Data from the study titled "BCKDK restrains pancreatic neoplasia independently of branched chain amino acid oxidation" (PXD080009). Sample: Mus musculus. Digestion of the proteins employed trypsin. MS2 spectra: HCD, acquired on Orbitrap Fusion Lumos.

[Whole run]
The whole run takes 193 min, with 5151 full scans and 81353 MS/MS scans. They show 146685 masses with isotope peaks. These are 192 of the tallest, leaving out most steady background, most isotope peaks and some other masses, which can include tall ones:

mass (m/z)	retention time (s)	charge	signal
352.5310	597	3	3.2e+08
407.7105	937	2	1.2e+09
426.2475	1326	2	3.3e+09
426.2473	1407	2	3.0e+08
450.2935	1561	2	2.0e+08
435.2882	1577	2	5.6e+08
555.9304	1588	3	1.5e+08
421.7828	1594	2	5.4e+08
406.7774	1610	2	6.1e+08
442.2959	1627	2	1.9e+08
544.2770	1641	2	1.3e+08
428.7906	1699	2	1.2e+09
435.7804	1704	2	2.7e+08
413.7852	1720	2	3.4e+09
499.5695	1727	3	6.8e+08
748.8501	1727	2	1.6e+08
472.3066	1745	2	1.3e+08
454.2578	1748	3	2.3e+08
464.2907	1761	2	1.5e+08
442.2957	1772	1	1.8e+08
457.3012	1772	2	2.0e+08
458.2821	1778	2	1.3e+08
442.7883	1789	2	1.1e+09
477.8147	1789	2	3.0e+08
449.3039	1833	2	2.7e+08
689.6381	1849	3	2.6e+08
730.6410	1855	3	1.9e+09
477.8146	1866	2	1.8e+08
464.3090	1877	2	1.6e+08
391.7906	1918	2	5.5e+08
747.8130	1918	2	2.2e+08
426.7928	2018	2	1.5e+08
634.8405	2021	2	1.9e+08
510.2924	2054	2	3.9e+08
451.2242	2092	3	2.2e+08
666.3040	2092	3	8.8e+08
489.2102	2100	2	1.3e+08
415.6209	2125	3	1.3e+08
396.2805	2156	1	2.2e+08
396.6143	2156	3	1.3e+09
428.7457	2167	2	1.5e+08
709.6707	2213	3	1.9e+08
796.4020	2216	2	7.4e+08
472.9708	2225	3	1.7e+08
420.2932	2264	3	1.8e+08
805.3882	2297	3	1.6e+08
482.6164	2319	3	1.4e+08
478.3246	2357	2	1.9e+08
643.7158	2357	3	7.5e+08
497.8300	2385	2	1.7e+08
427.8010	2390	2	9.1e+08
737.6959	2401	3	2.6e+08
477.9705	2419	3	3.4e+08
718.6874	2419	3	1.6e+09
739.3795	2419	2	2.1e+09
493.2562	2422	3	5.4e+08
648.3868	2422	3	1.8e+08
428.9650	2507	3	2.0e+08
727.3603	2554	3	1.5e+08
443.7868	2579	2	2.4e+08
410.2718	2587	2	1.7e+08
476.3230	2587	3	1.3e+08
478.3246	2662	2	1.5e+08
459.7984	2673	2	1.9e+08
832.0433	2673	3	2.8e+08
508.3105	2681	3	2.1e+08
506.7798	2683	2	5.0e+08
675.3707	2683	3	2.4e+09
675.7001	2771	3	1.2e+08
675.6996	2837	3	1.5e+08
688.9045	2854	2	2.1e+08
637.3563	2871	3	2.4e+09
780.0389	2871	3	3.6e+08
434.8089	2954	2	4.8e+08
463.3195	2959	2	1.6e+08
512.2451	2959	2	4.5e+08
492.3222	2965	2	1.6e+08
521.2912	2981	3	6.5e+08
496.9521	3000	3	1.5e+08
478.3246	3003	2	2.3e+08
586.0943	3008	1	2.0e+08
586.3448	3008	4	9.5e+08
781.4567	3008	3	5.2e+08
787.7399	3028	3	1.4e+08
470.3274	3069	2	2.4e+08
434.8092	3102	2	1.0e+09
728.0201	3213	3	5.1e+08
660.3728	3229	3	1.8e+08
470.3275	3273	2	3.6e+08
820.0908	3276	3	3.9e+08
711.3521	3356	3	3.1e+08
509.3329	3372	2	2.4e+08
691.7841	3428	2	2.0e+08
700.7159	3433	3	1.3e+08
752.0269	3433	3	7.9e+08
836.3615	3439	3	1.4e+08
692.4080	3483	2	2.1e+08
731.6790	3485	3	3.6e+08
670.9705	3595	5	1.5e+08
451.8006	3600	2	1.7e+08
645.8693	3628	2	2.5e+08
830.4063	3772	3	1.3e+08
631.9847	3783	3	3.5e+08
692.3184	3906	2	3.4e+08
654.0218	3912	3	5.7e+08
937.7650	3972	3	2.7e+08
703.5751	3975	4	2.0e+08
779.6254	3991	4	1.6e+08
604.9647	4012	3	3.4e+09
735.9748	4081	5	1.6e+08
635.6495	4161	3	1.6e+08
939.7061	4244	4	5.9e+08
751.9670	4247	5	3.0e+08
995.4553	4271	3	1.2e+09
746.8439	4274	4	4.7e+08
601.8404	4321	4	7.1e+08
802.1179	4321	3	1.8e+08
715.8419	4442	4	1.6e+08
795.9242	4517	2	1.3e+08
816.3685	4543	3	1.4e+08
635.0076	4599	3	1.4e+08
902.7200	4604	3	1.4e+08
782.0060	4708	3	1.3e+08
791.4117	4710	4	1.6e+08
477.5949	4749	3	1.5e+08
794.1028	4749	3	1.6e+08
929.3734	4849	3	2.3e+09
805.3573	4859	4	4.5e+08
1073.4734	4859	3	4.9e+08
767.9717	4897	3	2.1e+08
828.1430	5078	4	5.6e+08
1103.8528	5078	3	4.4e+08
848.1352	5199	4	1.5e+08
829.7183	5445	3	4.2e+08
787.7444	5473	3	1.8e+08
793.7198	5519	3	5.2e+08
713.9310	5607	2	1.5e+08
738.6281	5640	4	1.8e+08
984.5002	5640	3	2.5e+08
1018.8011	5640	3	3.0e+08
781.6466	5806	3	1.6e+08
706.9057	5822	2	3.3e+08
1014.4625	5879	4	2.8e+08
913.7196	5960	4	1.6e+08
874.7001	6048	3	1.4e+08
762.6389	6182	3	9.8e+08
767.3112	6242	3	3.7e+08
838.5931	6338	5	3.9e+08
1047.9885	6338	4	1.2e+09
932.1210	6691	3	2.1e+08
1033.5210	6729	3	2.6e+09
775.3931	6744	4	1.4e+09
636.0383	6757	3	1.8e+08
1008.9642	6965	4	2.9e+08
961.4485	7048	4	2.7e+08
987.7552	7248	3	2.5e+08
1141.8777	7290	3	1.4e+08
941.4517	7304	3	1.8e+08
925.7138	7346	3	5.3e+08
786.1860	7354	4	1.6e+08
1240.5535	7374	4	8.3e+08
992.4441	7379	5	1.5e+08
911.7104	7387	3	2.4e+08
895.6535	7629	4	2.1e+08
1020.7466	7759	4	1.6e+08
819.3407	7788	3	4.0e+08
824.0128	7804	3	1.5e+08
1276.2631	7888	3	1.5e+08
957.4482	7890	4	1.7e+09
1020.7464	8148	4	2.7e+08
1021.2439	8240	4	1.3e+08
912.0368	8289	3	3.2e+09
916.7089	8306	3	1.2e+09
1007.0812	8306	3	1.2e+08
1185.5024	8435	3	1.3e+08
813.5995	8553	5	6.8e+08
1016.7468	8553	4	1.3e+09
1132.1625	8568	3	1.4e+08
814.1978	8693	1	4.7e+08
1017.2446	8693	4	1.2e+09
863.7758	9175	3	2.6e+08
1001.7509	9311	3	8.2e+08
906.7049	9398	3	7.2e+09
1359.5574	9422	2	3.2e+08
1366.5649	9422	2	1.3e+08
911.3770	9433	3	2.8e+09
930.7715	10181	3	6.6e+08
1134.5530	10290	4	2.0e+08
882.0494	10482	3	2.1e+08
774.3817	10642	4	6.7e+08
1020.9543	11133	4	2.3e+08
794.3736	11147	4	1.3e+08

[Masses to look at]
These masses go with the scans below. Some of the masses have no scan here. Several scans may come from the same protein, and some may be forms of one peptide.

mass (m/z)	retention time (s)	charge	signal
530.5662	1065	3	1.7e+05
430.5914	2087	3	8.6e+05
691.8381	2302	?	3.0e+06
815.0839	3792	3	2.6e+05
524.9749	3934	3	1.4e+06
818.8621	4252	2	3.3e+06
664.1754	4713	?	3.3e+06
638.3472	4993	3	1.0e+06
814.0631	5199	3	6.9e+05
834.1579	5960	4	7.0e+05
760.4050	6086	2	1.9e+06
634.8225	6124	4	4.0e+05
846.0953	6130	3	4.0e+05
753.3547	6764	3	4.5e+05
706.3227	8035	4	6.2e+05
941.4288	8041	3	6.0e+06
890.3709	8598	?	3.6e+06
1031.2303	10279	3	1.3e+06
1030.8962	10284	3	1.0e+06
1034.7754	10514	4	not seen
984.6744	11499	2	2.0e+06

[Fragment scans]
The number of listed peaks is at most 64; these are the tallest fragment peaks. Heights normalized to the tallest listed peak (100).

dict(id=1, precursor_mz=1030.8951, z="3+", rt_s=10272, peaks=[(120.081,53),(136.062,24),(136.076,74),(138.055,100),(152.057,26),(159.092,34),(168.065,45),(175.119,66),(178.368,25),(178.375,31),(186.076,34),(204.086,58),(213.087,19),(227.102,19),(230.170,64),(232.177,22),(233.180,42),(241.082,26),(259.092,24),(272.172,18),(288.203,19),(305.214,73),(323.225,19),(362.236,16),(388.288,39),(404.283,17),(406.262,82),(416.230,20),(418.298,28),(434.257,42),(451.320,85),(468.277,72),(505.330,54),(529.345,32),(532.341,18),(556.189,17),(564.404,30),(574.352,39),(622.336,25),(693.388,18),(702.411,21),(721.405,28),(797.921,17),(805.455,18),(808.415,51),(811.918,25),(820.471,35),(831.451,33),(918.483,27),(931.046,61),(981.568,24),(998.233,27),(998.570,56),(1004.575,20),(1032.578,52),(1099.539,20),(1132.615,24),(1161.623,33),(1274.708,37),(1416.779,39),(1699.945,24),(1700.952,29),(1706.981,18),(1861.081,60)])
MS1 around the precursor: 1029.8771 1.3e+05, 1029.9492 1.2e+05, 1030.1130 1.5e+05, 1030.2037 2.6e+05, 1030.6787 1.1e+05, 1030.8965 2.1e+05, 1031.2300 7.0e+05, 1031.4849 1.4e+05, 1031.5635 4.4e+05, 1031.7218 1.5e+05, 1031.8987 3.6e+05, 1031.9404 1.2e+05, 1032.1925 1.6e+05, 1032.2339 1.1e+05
Top candidate: (tmtpro)-TVS(ph)QESLTPGK(tmtpro)LEINFEQLLR, confident
Protein: Nexilin (Nexn, Q7TPW1)
Matched peaks: y_1 at 175.12; y_2 at 288.20; y_4 at 529.35; y_6 at 805.46; y_8 at 1032.58; y_9 at 1161.62; y_10 at 1274.71; y_13 at 1861.08; y_13^2 at 931.05; y_14^2 at 981.57; b_1 at 406.26; b_2 at 505.33; b_3-H3PO4 at 574.35; b_4-H3PO4 at 702.41; b_5-H3PO4 at 831.45; b_6-H3PO4 at 918.48; b_8-H3PO4 at 1132.62; parent-H3PO4^3 at 998.23; imm. F at 120.08; cleaved tag at 305.21; parent-H3PO4^3 isotope at 998.57

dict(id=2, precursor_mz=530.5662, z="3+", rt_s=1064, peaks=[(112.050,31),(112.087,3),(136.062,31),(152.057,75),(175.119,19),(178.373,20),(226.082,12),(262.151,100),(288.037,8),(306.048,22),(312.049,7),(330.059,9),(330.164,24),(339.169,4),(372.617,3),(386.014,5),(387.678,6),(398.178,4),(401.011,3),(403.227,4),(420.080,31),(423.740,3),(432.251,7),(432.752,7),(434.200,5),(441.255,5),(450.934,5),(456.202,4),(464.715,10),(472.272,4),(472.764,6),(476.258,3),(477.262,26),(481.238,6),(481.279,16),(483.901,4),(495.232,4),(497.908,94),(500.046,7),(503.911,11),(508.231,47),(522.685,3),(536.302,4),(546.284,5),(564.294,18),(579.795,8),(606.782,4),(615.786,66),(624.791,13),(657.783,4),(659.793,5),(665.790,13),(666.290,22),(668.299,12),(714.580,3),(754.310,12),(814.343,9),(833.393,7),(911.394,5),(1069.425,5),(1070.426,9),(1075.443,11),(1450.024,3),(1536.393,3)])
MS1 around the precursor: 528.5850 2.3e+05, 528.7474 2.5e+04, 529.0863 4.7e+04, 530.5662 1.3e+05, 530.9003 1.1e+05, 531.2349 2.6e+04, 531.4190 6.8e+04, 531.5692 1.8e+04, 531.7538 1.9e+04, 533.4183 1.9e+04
Top candidate: (tmtpro)-GDSPGDS(ph)RGDSR, confident
Protein: Fibrinogen alpha chain (Fga, E9PV24)
Matched peaks: y_1 at 175.12; y_2 at 262.15; y_4 at 434.20; b_2 at 477.26; b_3 at 564.29; b_6 at 833.39; y_6-H3PO4^2 at 330.16; y_7-H3PO4^2 at 387.68; y_9-H3PO4^2 at 464.72; y_10-H3PO4^2 at 508.23; b_3-H2O at 546.28; b_10-H3PO4^2 at 615.79; a_3 at 536.30; parent-H3PO4^3 at 497.91; imm. R-NH3 at 112.09

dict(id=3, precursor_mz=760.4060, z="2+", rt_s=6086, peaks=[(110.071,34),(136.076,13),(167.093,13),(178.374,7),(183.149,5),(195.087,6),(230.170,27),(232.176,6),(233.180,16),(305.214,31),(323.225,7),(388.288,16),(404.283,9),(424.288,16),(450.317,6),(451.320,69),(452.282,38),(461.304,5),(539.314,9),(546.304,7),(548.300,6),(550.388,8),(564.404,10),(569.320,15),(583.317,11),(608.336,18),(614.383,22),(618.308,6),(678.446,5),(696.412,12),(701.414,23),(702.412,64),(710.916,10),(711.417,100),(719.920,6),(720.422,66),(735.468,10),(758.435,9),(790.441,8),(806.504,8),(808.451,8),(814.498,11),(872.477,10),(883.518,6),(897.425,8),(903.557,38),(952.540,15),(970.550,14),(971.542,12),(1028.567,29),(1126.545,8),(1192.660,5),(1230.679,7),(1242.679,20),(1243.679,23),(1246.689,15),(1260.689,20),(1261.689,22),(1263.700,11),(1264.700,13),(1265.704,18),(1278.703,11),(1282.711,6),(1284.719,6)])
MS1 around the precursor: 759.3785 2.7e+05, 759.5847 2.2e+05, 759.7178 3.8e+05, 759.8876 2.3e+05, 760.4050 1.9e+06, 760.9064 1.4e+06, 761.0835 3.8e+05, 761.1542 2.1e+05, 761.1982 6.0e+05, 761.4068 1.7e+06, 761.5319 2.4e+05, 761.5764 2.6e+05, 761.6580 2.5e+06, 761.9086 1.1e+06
Top candidate: (tmtpro)-FSS(ph)LSYK(tmtpro), confident
Protein: Phosphoprotein associated with glycosphingolipid-enriched microdomains 1 (Pag1, Q3U1F9)
Matched peaks: y_1 at 451.32; y_2 at 614.38; y_3 at 701.41; y_4 at 814.50; b_1 at 452.28; b_2 at 539.31; y_5-H3PO4 at 883.52; y_6-H3PO4 at 970.55; b_3-H3PO4 at 608.34; b_5-H3PO4 at 808.45; a_1 at 424.29; parent-H3PO4^2 at 711.42; imm. Y at 136.08; cleaved tag at 305.21

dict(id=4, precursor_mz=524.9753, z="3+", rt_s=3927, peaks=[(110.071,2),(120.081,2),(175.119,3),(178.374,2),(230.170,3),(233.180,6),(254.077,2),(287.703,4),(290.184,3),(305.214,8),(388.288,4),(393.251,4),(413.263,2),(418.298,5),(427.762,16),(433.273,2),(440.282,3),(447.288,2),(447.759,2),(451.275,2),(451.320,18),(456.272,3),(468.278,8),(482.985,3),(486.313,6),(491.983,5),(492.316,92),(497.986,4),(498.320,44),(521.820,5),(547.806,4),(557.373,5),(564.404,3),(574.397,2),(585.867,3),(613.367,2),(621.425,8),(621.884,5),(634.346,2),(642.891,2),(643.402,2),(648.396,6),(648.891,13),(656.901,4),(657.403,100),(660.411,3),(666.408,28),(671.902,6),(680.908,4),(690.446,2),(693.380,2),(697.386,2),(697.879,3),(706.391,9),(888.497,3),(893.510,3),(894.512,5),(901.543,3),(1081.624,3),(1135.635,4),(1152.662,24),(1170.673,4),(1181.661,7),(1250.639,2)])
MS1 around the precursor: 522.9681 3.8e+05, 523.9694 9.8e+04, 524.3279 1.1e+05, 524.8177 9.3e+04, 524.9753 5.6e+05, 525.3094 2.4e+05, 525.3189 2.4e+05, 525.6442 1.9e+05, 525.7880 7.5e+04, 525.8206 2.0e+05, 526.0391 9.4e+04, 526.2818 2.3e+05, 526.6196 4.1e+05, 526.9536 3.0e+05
Top candidate: (tmtpro)-LRPNS(ph)GIK(tmtpro), probable
Protein: CD209 antigen-like protein B (Cd209b, Q8CJ91)
Matched peaks: y_1 at 451.32; y_2 at 564.40; y_3 at 621.43; b_1 at 418.30; b_2 at 574.40; b_2^2 at 287.70; b_4^2 at 393.25; y_4-H3PO4 at 690.45; y_6-H3PO4 at 901.54; y_6-H3PO4^2 at 451.28; b_2-NH3 at 557.37; b_5-H3PO4^2 at 427.76; b_6-H3PO4^2 at 456.27; parent-H3PO4^3 at 492.32; cleaved tag at 305.21

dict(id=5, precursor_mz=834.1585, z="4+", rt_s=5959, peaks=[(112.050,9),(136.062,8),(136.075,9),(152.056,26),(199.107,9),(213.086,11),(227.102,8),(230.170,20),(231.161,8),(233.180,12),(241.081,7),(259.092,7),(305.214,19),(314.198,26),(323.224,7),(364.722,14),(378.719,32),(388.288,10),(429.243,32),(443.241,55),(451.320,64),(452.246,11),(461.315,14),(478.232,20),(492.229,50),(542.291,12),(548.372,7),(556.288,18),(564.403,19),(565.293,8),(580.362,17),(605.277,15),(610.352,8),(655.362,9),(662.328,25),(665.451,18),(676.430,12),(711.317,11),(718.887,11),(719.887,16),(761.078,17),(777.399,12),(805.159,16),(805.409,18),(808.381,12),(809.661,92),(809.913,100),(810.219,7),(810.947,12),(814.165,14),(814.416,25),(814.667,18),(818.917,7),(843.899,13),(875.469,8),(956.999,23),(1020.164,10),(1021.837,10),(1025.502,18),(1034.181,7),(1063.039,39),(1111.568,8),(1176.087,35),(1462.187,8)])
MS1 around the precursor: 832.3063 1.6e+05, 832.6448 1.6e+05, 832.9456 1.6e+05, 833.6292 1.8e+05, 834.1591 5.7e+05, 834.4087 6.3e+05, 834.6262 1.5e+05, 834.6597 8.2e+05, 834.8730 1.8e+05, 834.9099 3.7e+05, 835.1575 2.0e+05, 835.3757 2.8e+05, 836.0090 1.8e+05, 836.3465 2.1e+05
Top candidate: (tmtpro)-RPS(ph)EEPEPDYEAIQTLNREDEK(tmtpro), confident
Protein: Phosphoprotein associated with glycosphingolipid-enriched microdomains 1 (Pag1, Q3U1F9)
Matched peaks: y_1 at 451.32; y_2 at 580.36; y_9^2 at 718.89; y_11^2 at 810.95; y_12^2 at 875.47; y_13^2 at 957.00; y_15^2 at 1063.04; y_17^2 at 1176.09; b_1 at 461.32; b_1^2 at 231.16; b_5^2 at 492.23; b_7^2 at 605.28; b_9^2 at 711.32; b_3-H3PO4^2 at 314.20; b_4-H3PO4^2 at 378.72; b_5-H3PO4^2 at 443.24; b_7-H3PO4 at 1111.57; b_7-H3PO4^2 at 556.29; b_9-H3PO4^2 at 662.33; b_11-H3PO4^2 at 808.38; b_12-H3PO4^2 at 843.90; parent-H3PO4^4 at 809.66; EP-CO internal at 199.11; PD internal at 213.09; EP internal at 227.10; EE-H2O internal at 241.08; EE internal at 259.09; imm. Y at 136.08; cleaved tag at 305.21; parent-H3PO4^4 isotope at 809.91

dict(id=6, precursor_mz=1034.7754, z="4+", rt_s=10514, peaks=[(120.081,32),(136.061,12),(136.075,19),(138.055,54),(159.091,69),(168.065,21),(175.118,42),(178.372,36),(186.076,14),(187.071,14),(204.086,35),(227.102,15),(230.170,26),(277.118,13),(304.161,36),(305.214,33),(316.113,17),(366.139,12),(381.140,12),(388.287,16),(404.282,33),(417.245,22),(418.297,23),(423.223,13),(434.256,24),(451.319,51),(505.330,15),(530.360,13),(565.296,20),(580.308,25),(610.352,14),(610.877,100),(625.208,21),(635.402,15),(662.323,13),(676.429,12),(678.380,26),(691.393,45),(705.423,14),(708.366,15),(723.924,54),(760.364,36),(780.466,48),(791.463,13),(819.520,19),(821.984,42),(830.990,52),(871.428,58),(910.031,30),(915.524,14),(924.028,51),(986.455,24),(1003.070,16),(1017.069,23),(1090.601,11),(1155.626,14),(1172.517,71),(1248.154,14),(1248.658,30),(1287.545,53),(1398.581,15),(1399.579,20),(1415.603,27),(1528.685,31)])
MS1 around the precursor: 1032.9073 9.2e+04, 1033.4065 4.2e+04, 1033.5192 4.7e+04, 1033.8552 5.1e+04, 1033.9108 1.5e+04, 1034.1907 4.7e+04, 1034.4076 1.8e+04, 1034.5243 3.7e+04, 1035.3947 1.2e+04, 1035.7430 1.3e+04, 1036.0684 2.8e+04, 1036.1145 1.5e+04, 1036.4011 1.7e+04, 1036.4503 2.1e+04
Top candidate: (tmtpro)-VTGEPK(tmtpro)PEITWWFEGEILQDGEDYQYIER, confident
Protein: Nexilin (Nexn, Q7TPW1)
Matched peaks: y_1 at 175.12; y_2 at 304.16; y_3 at 417.25; y_4 at 580.31; y_5 at 708.37; y_6 at 871.43; y_7 at 986.46; y_9 at 1172.52; y_10 at 1287.55; y_11 at 1415.60; y_12 at 1528.69; b_1 at 404.28; b_2 at 505.33; b_4 at 691.39; b_6^2 at 610.88; b_8^2 at 723.92; b_9^2 at 780.47; b_10^2 at 830.99; b_11^2 at 924.03; b_12^2 at 1017.07; b_13^2 at 1090.60; b_16^2 at 1248.15; y_11-NH3 at 1398.58; b_10-H2O^2 at 821.98; b_11-NH3^2 at 915.52; GE internal at 187.07; EP internal at 227.10; FE internal at 277.12; EGE internal at 316.11; PK(tmtpro) internal at 530.36; imm. F at 120.08; imm. Y at 136.08; imm. W at 159.09; cleaved tag at 305.21; b_16^2 isotope at 1248.66; y_11-NH3 isotope at 1399.58

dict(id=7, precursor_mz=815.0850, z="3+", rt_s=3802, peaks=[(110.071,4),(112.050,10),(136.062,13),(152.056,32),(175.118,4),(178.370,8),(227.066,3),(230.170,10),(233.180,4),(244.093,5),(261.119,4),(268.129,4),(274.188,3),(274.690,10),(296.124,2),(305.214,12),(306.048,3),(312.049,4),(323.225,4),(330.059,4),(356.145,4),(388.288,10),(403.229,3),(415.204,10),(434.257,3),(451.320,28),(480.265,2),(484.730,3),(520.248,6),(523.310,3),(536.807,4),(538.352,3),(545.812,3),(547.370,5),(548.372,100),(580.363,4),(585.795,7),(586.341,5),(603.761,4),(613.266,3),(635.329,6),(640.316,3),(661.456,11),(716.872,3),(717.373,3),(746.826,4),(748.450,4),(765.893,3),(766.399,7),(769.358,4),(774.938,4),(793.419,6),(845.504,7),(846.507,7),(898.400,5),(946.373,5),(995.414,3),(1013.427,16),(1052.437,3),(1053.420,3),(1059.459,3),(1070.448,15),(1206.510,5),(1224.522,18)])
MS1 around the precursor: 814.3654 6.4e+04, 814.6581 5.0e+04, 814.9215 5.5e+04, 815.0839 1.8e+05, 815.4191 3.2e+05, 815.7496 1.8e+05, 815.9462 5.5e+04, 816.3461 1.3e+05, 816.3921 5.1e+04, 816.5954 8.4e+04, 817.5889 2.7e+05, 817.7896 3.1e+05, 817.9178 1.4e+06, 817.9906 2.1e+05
Top candidate: NSGRPQEEDGPGPSTSSVIPK(tmtpro), confident
Protein: Selenoprotein S (Selenos, Q9BCZ4)
Matched peaks: y_1 at 451.32; y_2 at 548.37; y_2^2 at 274.69; y_3 at 661.46; b_4 at 415.20; b_6 at 640.32; b_7 at 769.36; b_8 at 898.40; b_9 at 1013.43; b_10 at 1070.45; b_12 at 1224.52; b_9-H2O at 995.41; b_10-H2O at 1052.44; b_10-NH3 at 1053.42; b_12-H2O at 1206.51; b_12-H2O^2 at 603.76; cleaved tag at 305.21

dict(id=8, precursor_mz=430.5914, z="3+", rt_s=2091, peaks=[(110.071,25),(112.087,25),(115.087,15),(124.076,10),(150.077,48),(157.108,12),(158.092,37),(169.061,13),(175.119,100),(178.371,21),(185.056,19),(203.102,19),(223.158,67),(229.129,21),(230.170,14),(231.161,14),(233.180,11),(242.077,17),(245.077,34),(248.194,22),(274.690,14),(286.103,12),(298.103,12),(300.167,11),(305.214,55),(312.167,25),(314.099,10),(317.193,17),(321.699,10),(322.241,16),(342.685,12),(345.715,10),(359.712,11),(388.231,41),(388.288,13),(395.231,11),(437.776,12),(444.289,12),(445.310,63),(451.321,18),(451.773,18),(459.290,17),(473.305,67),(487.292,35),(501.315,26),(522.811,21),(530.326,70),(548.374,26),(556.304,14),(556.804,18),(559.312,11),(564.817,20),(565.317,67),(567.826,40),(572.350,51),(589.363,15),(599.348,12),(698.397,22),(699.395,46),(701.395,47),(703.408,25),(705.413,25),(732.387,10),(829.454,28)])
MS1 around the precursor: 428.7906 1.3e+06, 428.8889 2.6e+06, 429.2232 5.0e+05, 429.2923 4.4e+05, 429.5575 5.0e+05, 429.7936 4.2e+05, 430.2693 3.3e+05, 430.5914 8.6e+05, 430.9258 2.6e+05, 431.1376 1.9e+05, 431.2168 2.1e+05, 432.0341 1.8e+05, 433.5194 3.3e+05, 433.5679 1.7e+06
Top candidate: (tmtpro)-RQEALAAAR, likely or (tmtpro)-RQEAIAAAR, unlikely
Mass alone cannot separate the I and L versions.
Protein: Selenoprotein S (Selenos, Q9BCZ4) (or a close relative)
Matched peaks for the first candidate: y_1 at 175.12; y_3 at 317.19; y_4 at 388.23; y_5 at 501.32; y_6 at 572.35; y_7 at 701.40; y_8 at 829.45; b_1^2 at 231.16; b_3^2 at 359.71; b_4^2 at 395.23; b_5^2 at 451.77; b_6^2 at 487.29; b_7^2 at 522.81; y_1-H2O at 157.11; y_1-NH3 at 158.09; y_2-NH3 at 229.13; y_3-NH3 at 300.17; y_7-NH3^2 at 342.69; imm. R-NH3 at 112.09; cleaved tag at 305.21

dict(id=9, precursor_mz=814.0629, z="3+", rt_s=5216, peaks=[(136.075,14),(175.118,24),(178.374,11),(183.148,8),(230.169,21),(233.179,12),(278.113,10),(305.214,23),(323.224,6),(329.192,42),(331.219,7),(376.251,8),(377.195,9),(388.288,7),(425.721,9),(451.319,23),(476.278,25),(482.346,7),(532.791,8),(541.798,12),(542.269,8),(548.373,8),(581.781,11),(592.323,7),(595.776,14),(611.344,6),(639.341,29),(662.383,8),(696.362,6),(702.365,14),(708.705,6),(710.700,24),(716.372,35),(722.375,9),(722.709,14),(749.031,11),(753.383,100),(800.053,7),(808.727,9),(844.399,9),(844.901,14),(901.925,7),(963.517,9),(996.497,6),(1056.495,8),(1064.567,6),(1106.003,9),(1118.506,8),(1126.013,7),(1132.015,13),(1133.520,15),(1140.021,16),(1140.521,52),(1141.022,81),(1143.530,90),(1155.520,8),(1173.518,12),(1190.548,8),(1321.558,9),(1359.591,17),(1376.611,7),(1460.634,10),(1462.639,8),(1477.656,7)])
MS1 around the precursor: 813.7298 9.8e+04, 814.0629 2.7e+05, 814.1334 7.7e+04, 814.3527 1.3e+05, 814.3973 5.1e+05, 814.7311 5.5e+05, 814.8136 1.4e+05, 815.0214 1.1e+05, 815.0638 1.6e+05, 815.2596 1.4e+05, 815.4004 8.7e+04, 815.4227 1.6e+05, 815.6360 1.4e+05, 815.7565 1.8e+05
Top candidate: (tmtpro)-GGGYNPLTGEGGGTC(cam)SWRPGR, probable
Protein: Selenoprotein S (Selenos, Q9BCZ4)
Matched peaks: y_1 at 175.12; y_3 at 329.19; y_10 at 1133.52; y_11 at 1190.55; y_11^2 at 595.78; y_13 at 1376.61; y_14 at 1477.66; y_16^2 at 844.40; b_3 at 476.28; b_4 at 639.34; b_5 at 753.38; b_7 at 963.52; b_8 at 1064.57; b_18^2 at 1056.50; y_11-NH3 at 1173.52; y_13-NH3 at 1359.59; y_14-NH3 at 1460.63; a_4 at 611.34; GGY internal at 278.11; imm. Y at 136.08; cleaved tag at 305.21; y_16^2 isotope at 844.90

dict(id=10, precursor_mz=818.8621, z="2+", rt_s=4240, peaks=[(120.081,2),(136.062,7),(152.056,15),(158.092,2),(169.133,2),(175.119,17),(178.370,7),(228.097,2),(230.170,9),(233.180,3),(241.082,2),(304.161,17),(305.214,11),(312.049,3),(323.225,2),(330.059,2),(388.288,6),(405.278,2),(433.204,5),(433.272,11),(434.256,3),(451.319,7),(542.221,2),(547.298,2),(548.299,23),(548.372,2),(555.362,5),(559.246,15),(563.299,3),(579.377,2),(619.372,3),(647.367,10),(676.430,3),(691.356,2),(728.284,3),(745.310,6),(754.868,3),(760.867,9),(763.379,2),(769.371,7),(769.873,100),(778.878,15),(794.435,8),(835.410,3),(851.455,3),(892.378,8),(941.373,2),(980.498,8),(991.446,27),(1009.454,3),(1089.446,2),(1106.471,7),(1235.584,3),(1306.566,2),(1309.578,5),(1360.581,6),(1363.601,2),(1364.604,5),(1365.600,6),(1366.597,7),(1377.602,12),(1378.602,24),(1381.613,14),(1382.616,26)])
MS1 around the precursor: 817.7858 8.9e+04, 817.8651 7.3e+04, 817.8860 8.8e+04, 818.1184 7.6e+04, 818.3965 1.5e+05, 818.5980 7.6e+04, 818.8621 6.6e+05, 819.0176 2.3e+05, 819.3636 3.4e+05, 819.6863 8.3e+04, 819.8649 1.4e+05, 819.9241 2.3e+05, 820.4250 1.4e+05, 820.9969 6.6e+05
Top candidate: (tmtpro)-QDVFGEGS(ph)EER, confident
Protein: Solute carrier family 38 member 10 (Slc38a10, Q5I012)
Matched peaks: y_1 at 175.12; y_2 at 304.16; y_3 at 433.20; b_1 at 433.27; b_2 at 548.30; b_3 at 647.37; b_4 at 794.44; b_5 at 851.46; b_6 at 980.50; y_1-NH3 at 158.09; y_5-H3PO4 at 559.25; y_7-H3PO4 at 745.31; y_8-H3PO4 at 892.38; y_9-H3PO4 at 991.45; y_10-H3PO4 at 1106.47; b_9-H3PO4 at 1235.58; a_1 at 405.28; a_3 at 619.37; parent-H3PO4^2 at 769.87; imm. F at 120.08; cleaved tag at 305.21

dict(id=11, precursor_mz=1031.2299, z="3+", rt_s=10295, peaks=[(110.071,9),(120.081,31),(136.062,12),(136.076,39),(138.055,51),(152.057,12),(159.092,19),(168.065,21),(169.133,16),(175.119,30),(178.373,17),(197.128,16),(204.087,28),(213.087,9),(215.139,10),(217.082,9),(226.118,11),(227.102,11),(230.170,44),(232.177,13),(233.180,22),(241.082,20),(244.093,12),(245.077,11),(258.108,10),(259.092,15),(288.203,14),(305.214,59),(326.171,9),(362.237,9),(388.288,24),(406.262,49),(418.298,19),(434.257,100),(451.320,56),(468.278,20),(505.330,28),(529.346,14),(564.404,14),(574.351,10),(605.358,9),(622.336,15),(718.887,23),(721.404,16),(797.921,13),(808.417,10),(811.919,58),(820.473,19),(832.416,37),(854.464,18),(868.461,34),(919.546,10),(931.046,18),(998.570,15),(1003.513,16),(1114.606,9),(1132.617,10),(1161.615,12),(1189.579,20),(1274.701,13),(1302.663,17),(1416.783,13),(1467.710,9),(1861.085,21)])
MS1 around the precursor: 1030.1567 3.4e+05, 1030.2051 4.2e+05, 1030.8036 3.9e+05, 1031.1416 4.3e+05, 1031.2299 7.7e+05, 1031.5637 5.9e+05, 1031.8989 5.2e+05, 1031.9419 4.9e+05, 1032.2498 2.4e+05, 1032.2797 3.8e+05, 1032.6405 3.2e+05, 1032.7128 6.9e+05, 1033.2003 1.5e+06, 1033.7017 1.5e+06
Top candidate: (tmtpro)-TVS(ph)QESLTPGK(tmtpro)LEINFEQLLR selected as M+1, likely or (tmtpro)-TVSQES(ph)LTPGK(tmtpro)LEINFEQLLR selected as M+1, unlikely
Localization is not certain.
Protein: Nexilin (Nexn, Q7TPW1)
Matched peaks for the first candidate: y_1 at 175.12; y_2 at 288.20; y_4 at 529.35; y_9 at 1161.62; y_10 at 1274.70; y_13 at 1861.09; y_13^2 at 931.05; b_1 at 406.26; b_2 at 505.33; b_3-H3PO4 at 574.35; b_8-H3PO4 at 1132.62; imm. F at 120.08; cleaved tag at 305.21

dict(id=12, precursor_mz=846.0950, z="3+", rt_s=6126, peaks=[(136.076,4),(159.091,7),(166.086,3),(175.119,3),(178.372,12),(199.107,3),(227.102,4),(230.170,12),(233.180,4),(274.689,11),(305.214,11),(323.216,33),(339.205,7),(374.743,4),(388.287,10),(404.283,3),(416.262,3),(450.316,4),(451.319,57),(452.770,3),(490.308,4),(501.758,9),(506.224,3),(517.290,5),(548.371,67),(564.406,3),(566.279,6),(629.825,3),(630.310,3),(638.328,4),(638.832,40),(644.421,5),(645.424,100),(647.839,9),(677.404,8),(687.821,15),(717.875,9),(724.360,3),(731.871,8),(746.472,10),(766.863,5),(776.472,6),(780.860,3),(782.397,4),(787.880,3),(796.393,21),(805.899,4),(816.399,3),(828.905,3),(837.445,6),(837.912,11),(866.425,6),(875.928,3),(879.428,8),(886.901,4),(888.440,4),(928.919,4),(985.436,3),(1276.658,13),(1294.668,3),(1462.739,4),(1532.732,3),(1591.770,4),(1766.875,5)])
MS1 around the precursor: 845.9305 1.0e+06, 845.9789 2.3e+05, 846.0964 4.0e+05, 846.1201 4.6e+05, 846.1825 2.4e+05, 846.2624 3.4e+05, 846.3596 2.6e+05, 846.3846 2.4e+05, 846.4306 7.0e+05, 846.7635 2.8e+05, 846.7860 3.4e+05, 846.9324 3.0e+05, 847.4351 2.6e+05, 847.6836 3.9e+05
Top candidate: (tmtpro)-RFS(ph)VQEQDWETTPPK(tmtpro), confident
Protein: Ribosomal RNA small subunit methyltransferase NEP1 (Emg1, O35130)
Matched peaks: y_1 at 451.32; y_2 at 548.37; y_2^2 at 274.69; y_3 at 645.42; y_3^2 at 323.22; y_4 at 746.47; b_5^2 at 501.76; b_6^2 at 566.28; b_7^2 at 630.31; b_8^2 at 687.82; b_9^2 at 780.86; b_3-H3PO4 at 677.40; b_3-H3PO4^2 at 339.21; b_4-H3PO4 at 776.47; b_5-H3PO4^2 at 452.77; b_6-H3PO4^2 at 517.29; b_8-H3PO4 at 1276.66; b_8-H3PO4^2 at 638.83; b_9-H3PO4 at 1462.74; b_9-H3PO4^2 at 731.87; b_10-H3PO4 at 1591.77; b_10-H3PO4^2 at 796.39; b_11-H2O^2 at 886.90; TP internal at 199.11; imm. W at 159.09; cleaved tag at 305.21

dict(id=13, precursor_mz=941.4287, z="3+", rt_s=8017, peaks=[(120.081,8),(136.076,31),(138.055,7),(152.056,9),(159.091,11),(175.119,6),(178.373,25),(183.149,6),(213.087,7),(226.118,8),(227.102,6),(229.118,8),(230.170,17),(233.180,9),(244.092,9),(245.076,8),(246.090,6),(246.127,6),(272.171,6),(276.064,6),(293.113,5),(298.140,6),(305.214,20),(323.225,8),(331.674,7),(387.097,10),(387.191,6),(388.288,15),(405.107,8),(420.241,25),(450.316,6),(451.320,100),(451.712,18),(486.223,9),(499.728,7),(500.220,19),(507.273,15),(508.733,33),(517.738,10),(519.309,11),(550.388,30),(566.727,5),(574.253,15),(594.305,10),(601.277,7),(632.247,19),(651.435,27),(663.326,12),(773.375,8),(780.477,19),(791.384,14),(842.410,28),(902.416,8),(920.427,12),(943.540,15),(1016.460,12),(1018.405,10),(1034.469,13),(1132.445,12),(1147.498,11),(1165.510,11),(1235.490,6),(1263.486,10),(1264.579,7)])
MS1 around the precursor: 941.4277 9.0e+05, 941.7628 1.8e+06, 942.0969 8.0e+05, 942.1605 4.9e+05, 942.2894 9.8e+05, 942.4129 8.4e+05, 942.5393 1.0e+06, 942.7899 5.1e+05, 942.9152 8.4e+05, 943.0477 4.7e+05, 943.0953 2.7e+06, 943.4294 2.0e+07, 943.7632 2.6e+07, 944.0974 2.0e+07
Top candidate: (tmtpro)-DSSS(ph)QENMVEDC(cam)LYETVK(tmtpro), probable
Protein: Phosphoprotein associated with glycosphingolipid-enriched microdomains 1 (Pag1, Q3U1F9)
Matched peaks: y_1 at 451.32; y_2 at 550.39; y_3 at 651.44; y_4 at 780.48; y_5 at 943.54; b_1 at 420.24; b_2 at 507.27; b_3 at 594.31; b_6 at 1018.41; b_7 at 1132.45; b_8 at 1263.49; b_4-H3PO4 at 663.33; b_5-H3PO4 at 791.38; b_6-H3PO4 at 920.43; b_7-H3PO4 at 1034.47; b_8-H3PO4 at 1165.51; b_9-H3PO4 at 1264.58; a_8 at 1235.49; VE internal at 229.12; EN internal at 244.09; ED internal at 245.08; NM internal at 246.09; DC(cam) internal at 276.06; YE internal at 293.11; EDC(cam)-H2O internal at 387.10; EDC(cam) internal at 405.11; imm. Y at 136.08; cleaved tag at 305.21

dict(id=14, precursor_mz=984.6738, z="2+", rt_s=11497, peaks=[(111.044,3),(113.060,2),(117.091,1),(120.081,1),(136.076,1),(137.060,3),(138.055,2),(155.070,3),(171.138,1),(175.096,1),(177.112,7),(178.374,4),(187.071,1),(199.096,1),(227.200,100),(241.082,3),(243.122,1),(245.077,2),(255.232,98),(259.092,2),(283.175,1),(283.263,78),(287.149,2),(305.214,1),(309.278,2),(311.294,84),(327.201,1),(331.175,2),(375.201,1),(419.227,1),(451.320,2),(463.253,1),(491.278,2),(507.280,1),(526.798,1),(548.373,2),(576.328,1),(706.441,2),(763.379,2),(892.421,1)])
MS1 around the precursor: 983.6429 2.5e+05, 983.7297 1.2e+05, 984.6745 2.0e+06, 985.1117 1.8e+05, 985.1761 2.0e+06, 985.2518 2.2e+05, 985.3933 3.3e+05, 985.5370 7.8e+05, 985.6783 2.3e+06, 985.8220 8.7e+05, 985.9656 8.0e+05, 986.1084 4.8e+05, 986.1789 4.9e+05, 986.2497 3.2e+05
Top candidate: not identified

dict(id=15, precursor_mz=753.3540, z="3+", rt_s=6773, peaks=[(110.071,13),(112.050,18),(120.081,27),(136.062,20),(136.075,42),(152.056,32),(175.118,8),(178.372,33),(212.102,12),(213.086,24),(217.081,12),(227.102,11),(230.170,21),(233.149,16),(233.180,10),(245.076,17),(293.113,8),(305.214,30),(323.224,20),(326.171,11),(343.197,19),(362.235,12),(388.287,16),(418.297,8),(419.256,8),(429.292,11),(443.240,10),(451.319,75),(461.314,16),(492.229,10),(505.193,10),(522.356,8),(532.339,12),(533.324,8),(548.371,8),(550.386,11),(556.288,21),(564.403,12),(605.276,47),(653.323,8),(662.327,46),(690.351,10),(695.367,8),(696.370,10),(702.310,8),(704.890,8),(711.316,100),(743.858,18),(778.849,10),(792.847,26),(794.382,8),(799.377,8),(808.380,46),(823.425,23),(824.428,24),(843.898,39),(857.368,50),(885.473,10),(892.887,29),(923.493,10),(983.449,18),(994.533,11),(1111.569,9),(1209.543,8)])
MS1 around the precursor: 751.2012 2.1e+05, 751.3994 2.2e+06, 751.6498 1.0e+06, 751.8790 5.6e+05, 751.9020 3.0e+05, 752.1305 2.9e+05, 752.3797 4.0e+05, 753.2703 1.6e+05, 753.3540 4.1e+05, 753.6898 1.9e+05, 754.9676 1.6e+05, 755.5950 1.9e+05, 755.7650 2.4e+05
Relative to scan 5, the neutral mass is about 1075.56 Da lighter. Recurring here: that scan's b_1, b_5^2, b_7^2 and b_9^2.
Top candidate: (tmtpro)-RPS(ph)EEPEPDYEAIQTL, confident
Protein: Phosphoprotein associated with glycosphingolipid-enriched microdomains 1 (Pag1, Q3U1F9)
Matched peaks: y_2 at 233.15; b_1 at 461.31; b_5 at 983.45; b_5^2 at 492.23; b_7 at 1209.54; b_7^2 at 605.28; b_9^2 at 711.32; b_10^2 at 792.85; b_11^2 at 857.37; b_12^2 at 892.89; y_3-H2O at 343.20; b_5-H3PO4 at 885.47; b_5-H3PO4^2 at 443.24; b_7-H3PO4 at 1111.57; b_7-H3PO4^2 at 556.29; b_9-H3PO4^2 at 662.33; b_9-H2O^2 at 702.31; b_10-H3PO4^2 at 743.86; b_11-H3PO4^2 at 808.38; b_12-H3PO4^2 at 843.90; PD internal at 213.09; EP internal at 227.10; YE internal at 293.11; EPDY internal at 505.19; imm. Y at 136.08; cleaved tag at 305.21

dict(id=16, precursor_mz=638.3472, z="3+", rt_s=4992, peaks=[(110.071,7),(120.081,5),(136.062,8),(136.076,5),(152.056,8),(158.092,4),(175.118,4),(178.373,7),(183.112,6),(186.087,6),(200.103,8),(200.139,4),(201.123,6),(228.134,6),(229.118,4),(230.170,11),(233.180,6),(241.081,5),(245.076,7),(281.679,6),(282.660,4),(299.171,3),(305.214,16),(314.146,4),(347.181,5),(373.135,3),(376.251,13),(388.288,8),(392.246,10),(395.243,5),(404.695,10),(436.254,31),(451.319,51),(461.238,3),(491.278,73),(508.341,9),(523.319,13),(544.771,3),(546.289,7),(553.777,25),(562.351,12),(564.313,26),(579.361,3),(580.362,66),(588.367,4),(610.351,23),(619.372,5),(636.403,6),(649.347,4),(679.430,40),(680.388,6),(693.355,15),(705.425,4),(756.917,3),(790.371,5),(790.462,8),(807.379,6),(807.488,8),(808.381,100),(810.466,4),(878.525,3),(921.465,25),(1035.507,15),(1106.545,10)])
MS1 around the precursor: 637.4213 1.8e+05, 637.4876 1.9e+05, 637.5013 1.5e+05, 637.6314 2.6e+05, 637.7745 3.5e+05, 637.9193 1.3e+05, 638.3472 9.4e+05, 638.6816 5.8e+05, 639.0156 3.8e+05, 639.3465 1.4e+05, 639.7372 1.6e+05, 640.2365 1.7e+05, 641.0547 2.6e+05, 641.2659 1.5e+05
Top candidate: (tmtpro)-MQEDLNAQVEK(tmtpro), confident
Protein: Selenoprotein S (Selenos, Q9BCZ4)
Matched peaks: y_1 at 451.32; y_2 at 580.36; y_3 at 679.43; y_4 at 807.49; y_5 at 878.53; b_1 at 436.25; b_2 at 564.31; b_3 at 693.36; b_4 at 808.38; b_5 at 921.47; b_6 at 1035.51; b_7 at 1106.55; y_2-H2O at 562.35; y_2-H2O^2 at 281.68; y_4-NH3 at 790.46; y_4-H2O^2 at 395.24; b_4-H2O at 790.37; NA-CO internal at 158.09; NA internal at 186.09; AQ internal at 200.10; LN-CO internal at 200.14; DL-CO internal at 201.12; LN internal at 228.13; DL internal at 229.12; ED internal at 245.08; LNA internal at 299.17; NAQ internal at 314.15; QED internal at 373.14; cleaved tag at 305.21

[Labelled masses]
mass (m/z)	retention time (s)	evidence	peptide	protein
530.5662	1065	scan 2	(tmtpro)-GDSPGDS(ph)RGDSR	Fga
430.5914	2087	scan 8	(tmtpro)-RQEALAAAR (I or L uncertain)	Selenos (or a close relative)
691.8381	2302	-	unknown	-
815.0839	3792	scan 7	NSGRPQEEDGPGPSTSSVIPK(tmtpro)	Selenos
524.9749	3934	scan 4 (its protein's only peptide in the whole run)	(tmtpro)-LRPNS(ph)GIK(tmtpro)	Cd209b (rests on one peptide)
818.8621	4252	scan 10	(tmtpro)-QDVFGEGS(ph)EER	Slc38a10
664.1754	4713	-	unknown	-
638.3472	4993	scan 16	(tmtpro)-MQEDLNAQVEK(tmtpro)	Selenos
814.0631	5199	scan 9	(tmtpro)-GGGYNPLTGEGGGTC(cam)SWRPGR	Selenos
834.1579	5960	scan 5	(tmtpro)-RPS(ph)EEPEPDYEAIQTLNREDEK(tmtpro)	Pag1
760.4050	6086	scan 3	(tmtpro)-FSS(ph)LSYK(tmtpro)	Pag1
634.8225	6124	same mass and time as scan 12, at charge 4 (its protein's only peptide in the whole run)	(tmtpro)-RFS(ph)VQEQDWETTPPK(tmtpro)	Emg1 (rests on one peptide)
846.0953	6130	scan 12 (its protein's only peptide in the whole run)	(tmtpro)-RFS(ph)VQEQDWETTPPK(tmtpro)	Emg1 (rests on one peptide)
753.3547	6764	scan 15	(tmtpro)-RPS(ph)EEPEPDYEAIQTL	Pag1
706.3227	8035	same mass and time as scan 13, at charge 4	(tmtpro)-DSSS(ph)QENMVEDC(cam)LYETVK(tmtpro)	Pag1
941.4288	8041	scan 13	(tmtpro)-DSSS(ph)QENMVEDC(cam)LYETVK(tmtpro)	Pag1
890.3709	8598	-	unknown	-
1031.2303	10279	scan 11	(tmtpro)-TVS(ph)QESLTPGK(tmtpro)LEINFEQLLR selected as M+1 (site uncertain)	Nexn
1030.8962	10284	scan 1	(tmtpro)-TVS(ph)QESLTPGK(tmtpro)LEINFEQLLR	Nexn
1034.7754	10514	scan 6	(tmtpro)-VTGEPK(tmtpro)PEITWWFEGEILQDGEDYQYIER	Nexn
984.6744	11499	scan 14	unknown	-

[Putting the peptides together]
- Scans 1, 6 and 11: 2 peptides of Nexilin (Nexn, Q7TPW1). These scans cover residues 294-314 and 536-564 of its 607 residues.
- Scans 3, 5, 13 and 15: 4 peptides of Phosphoprotein associated with glycosphingolipid-enriched microdomains 1 (Pag1, Q3U1F9). These scans cover residues 170-187, 291-297 and 377-398 of its 429 residues.
- Scans 7, 8, 9 and 16: 4 peptides of Selenoprotein S (Selenos, Q9BCZ4). These scans cover residues 78-86, 89-99, 131-151 and 161-181 of its 190 residues. 1 of the peptides could also come from a close relative.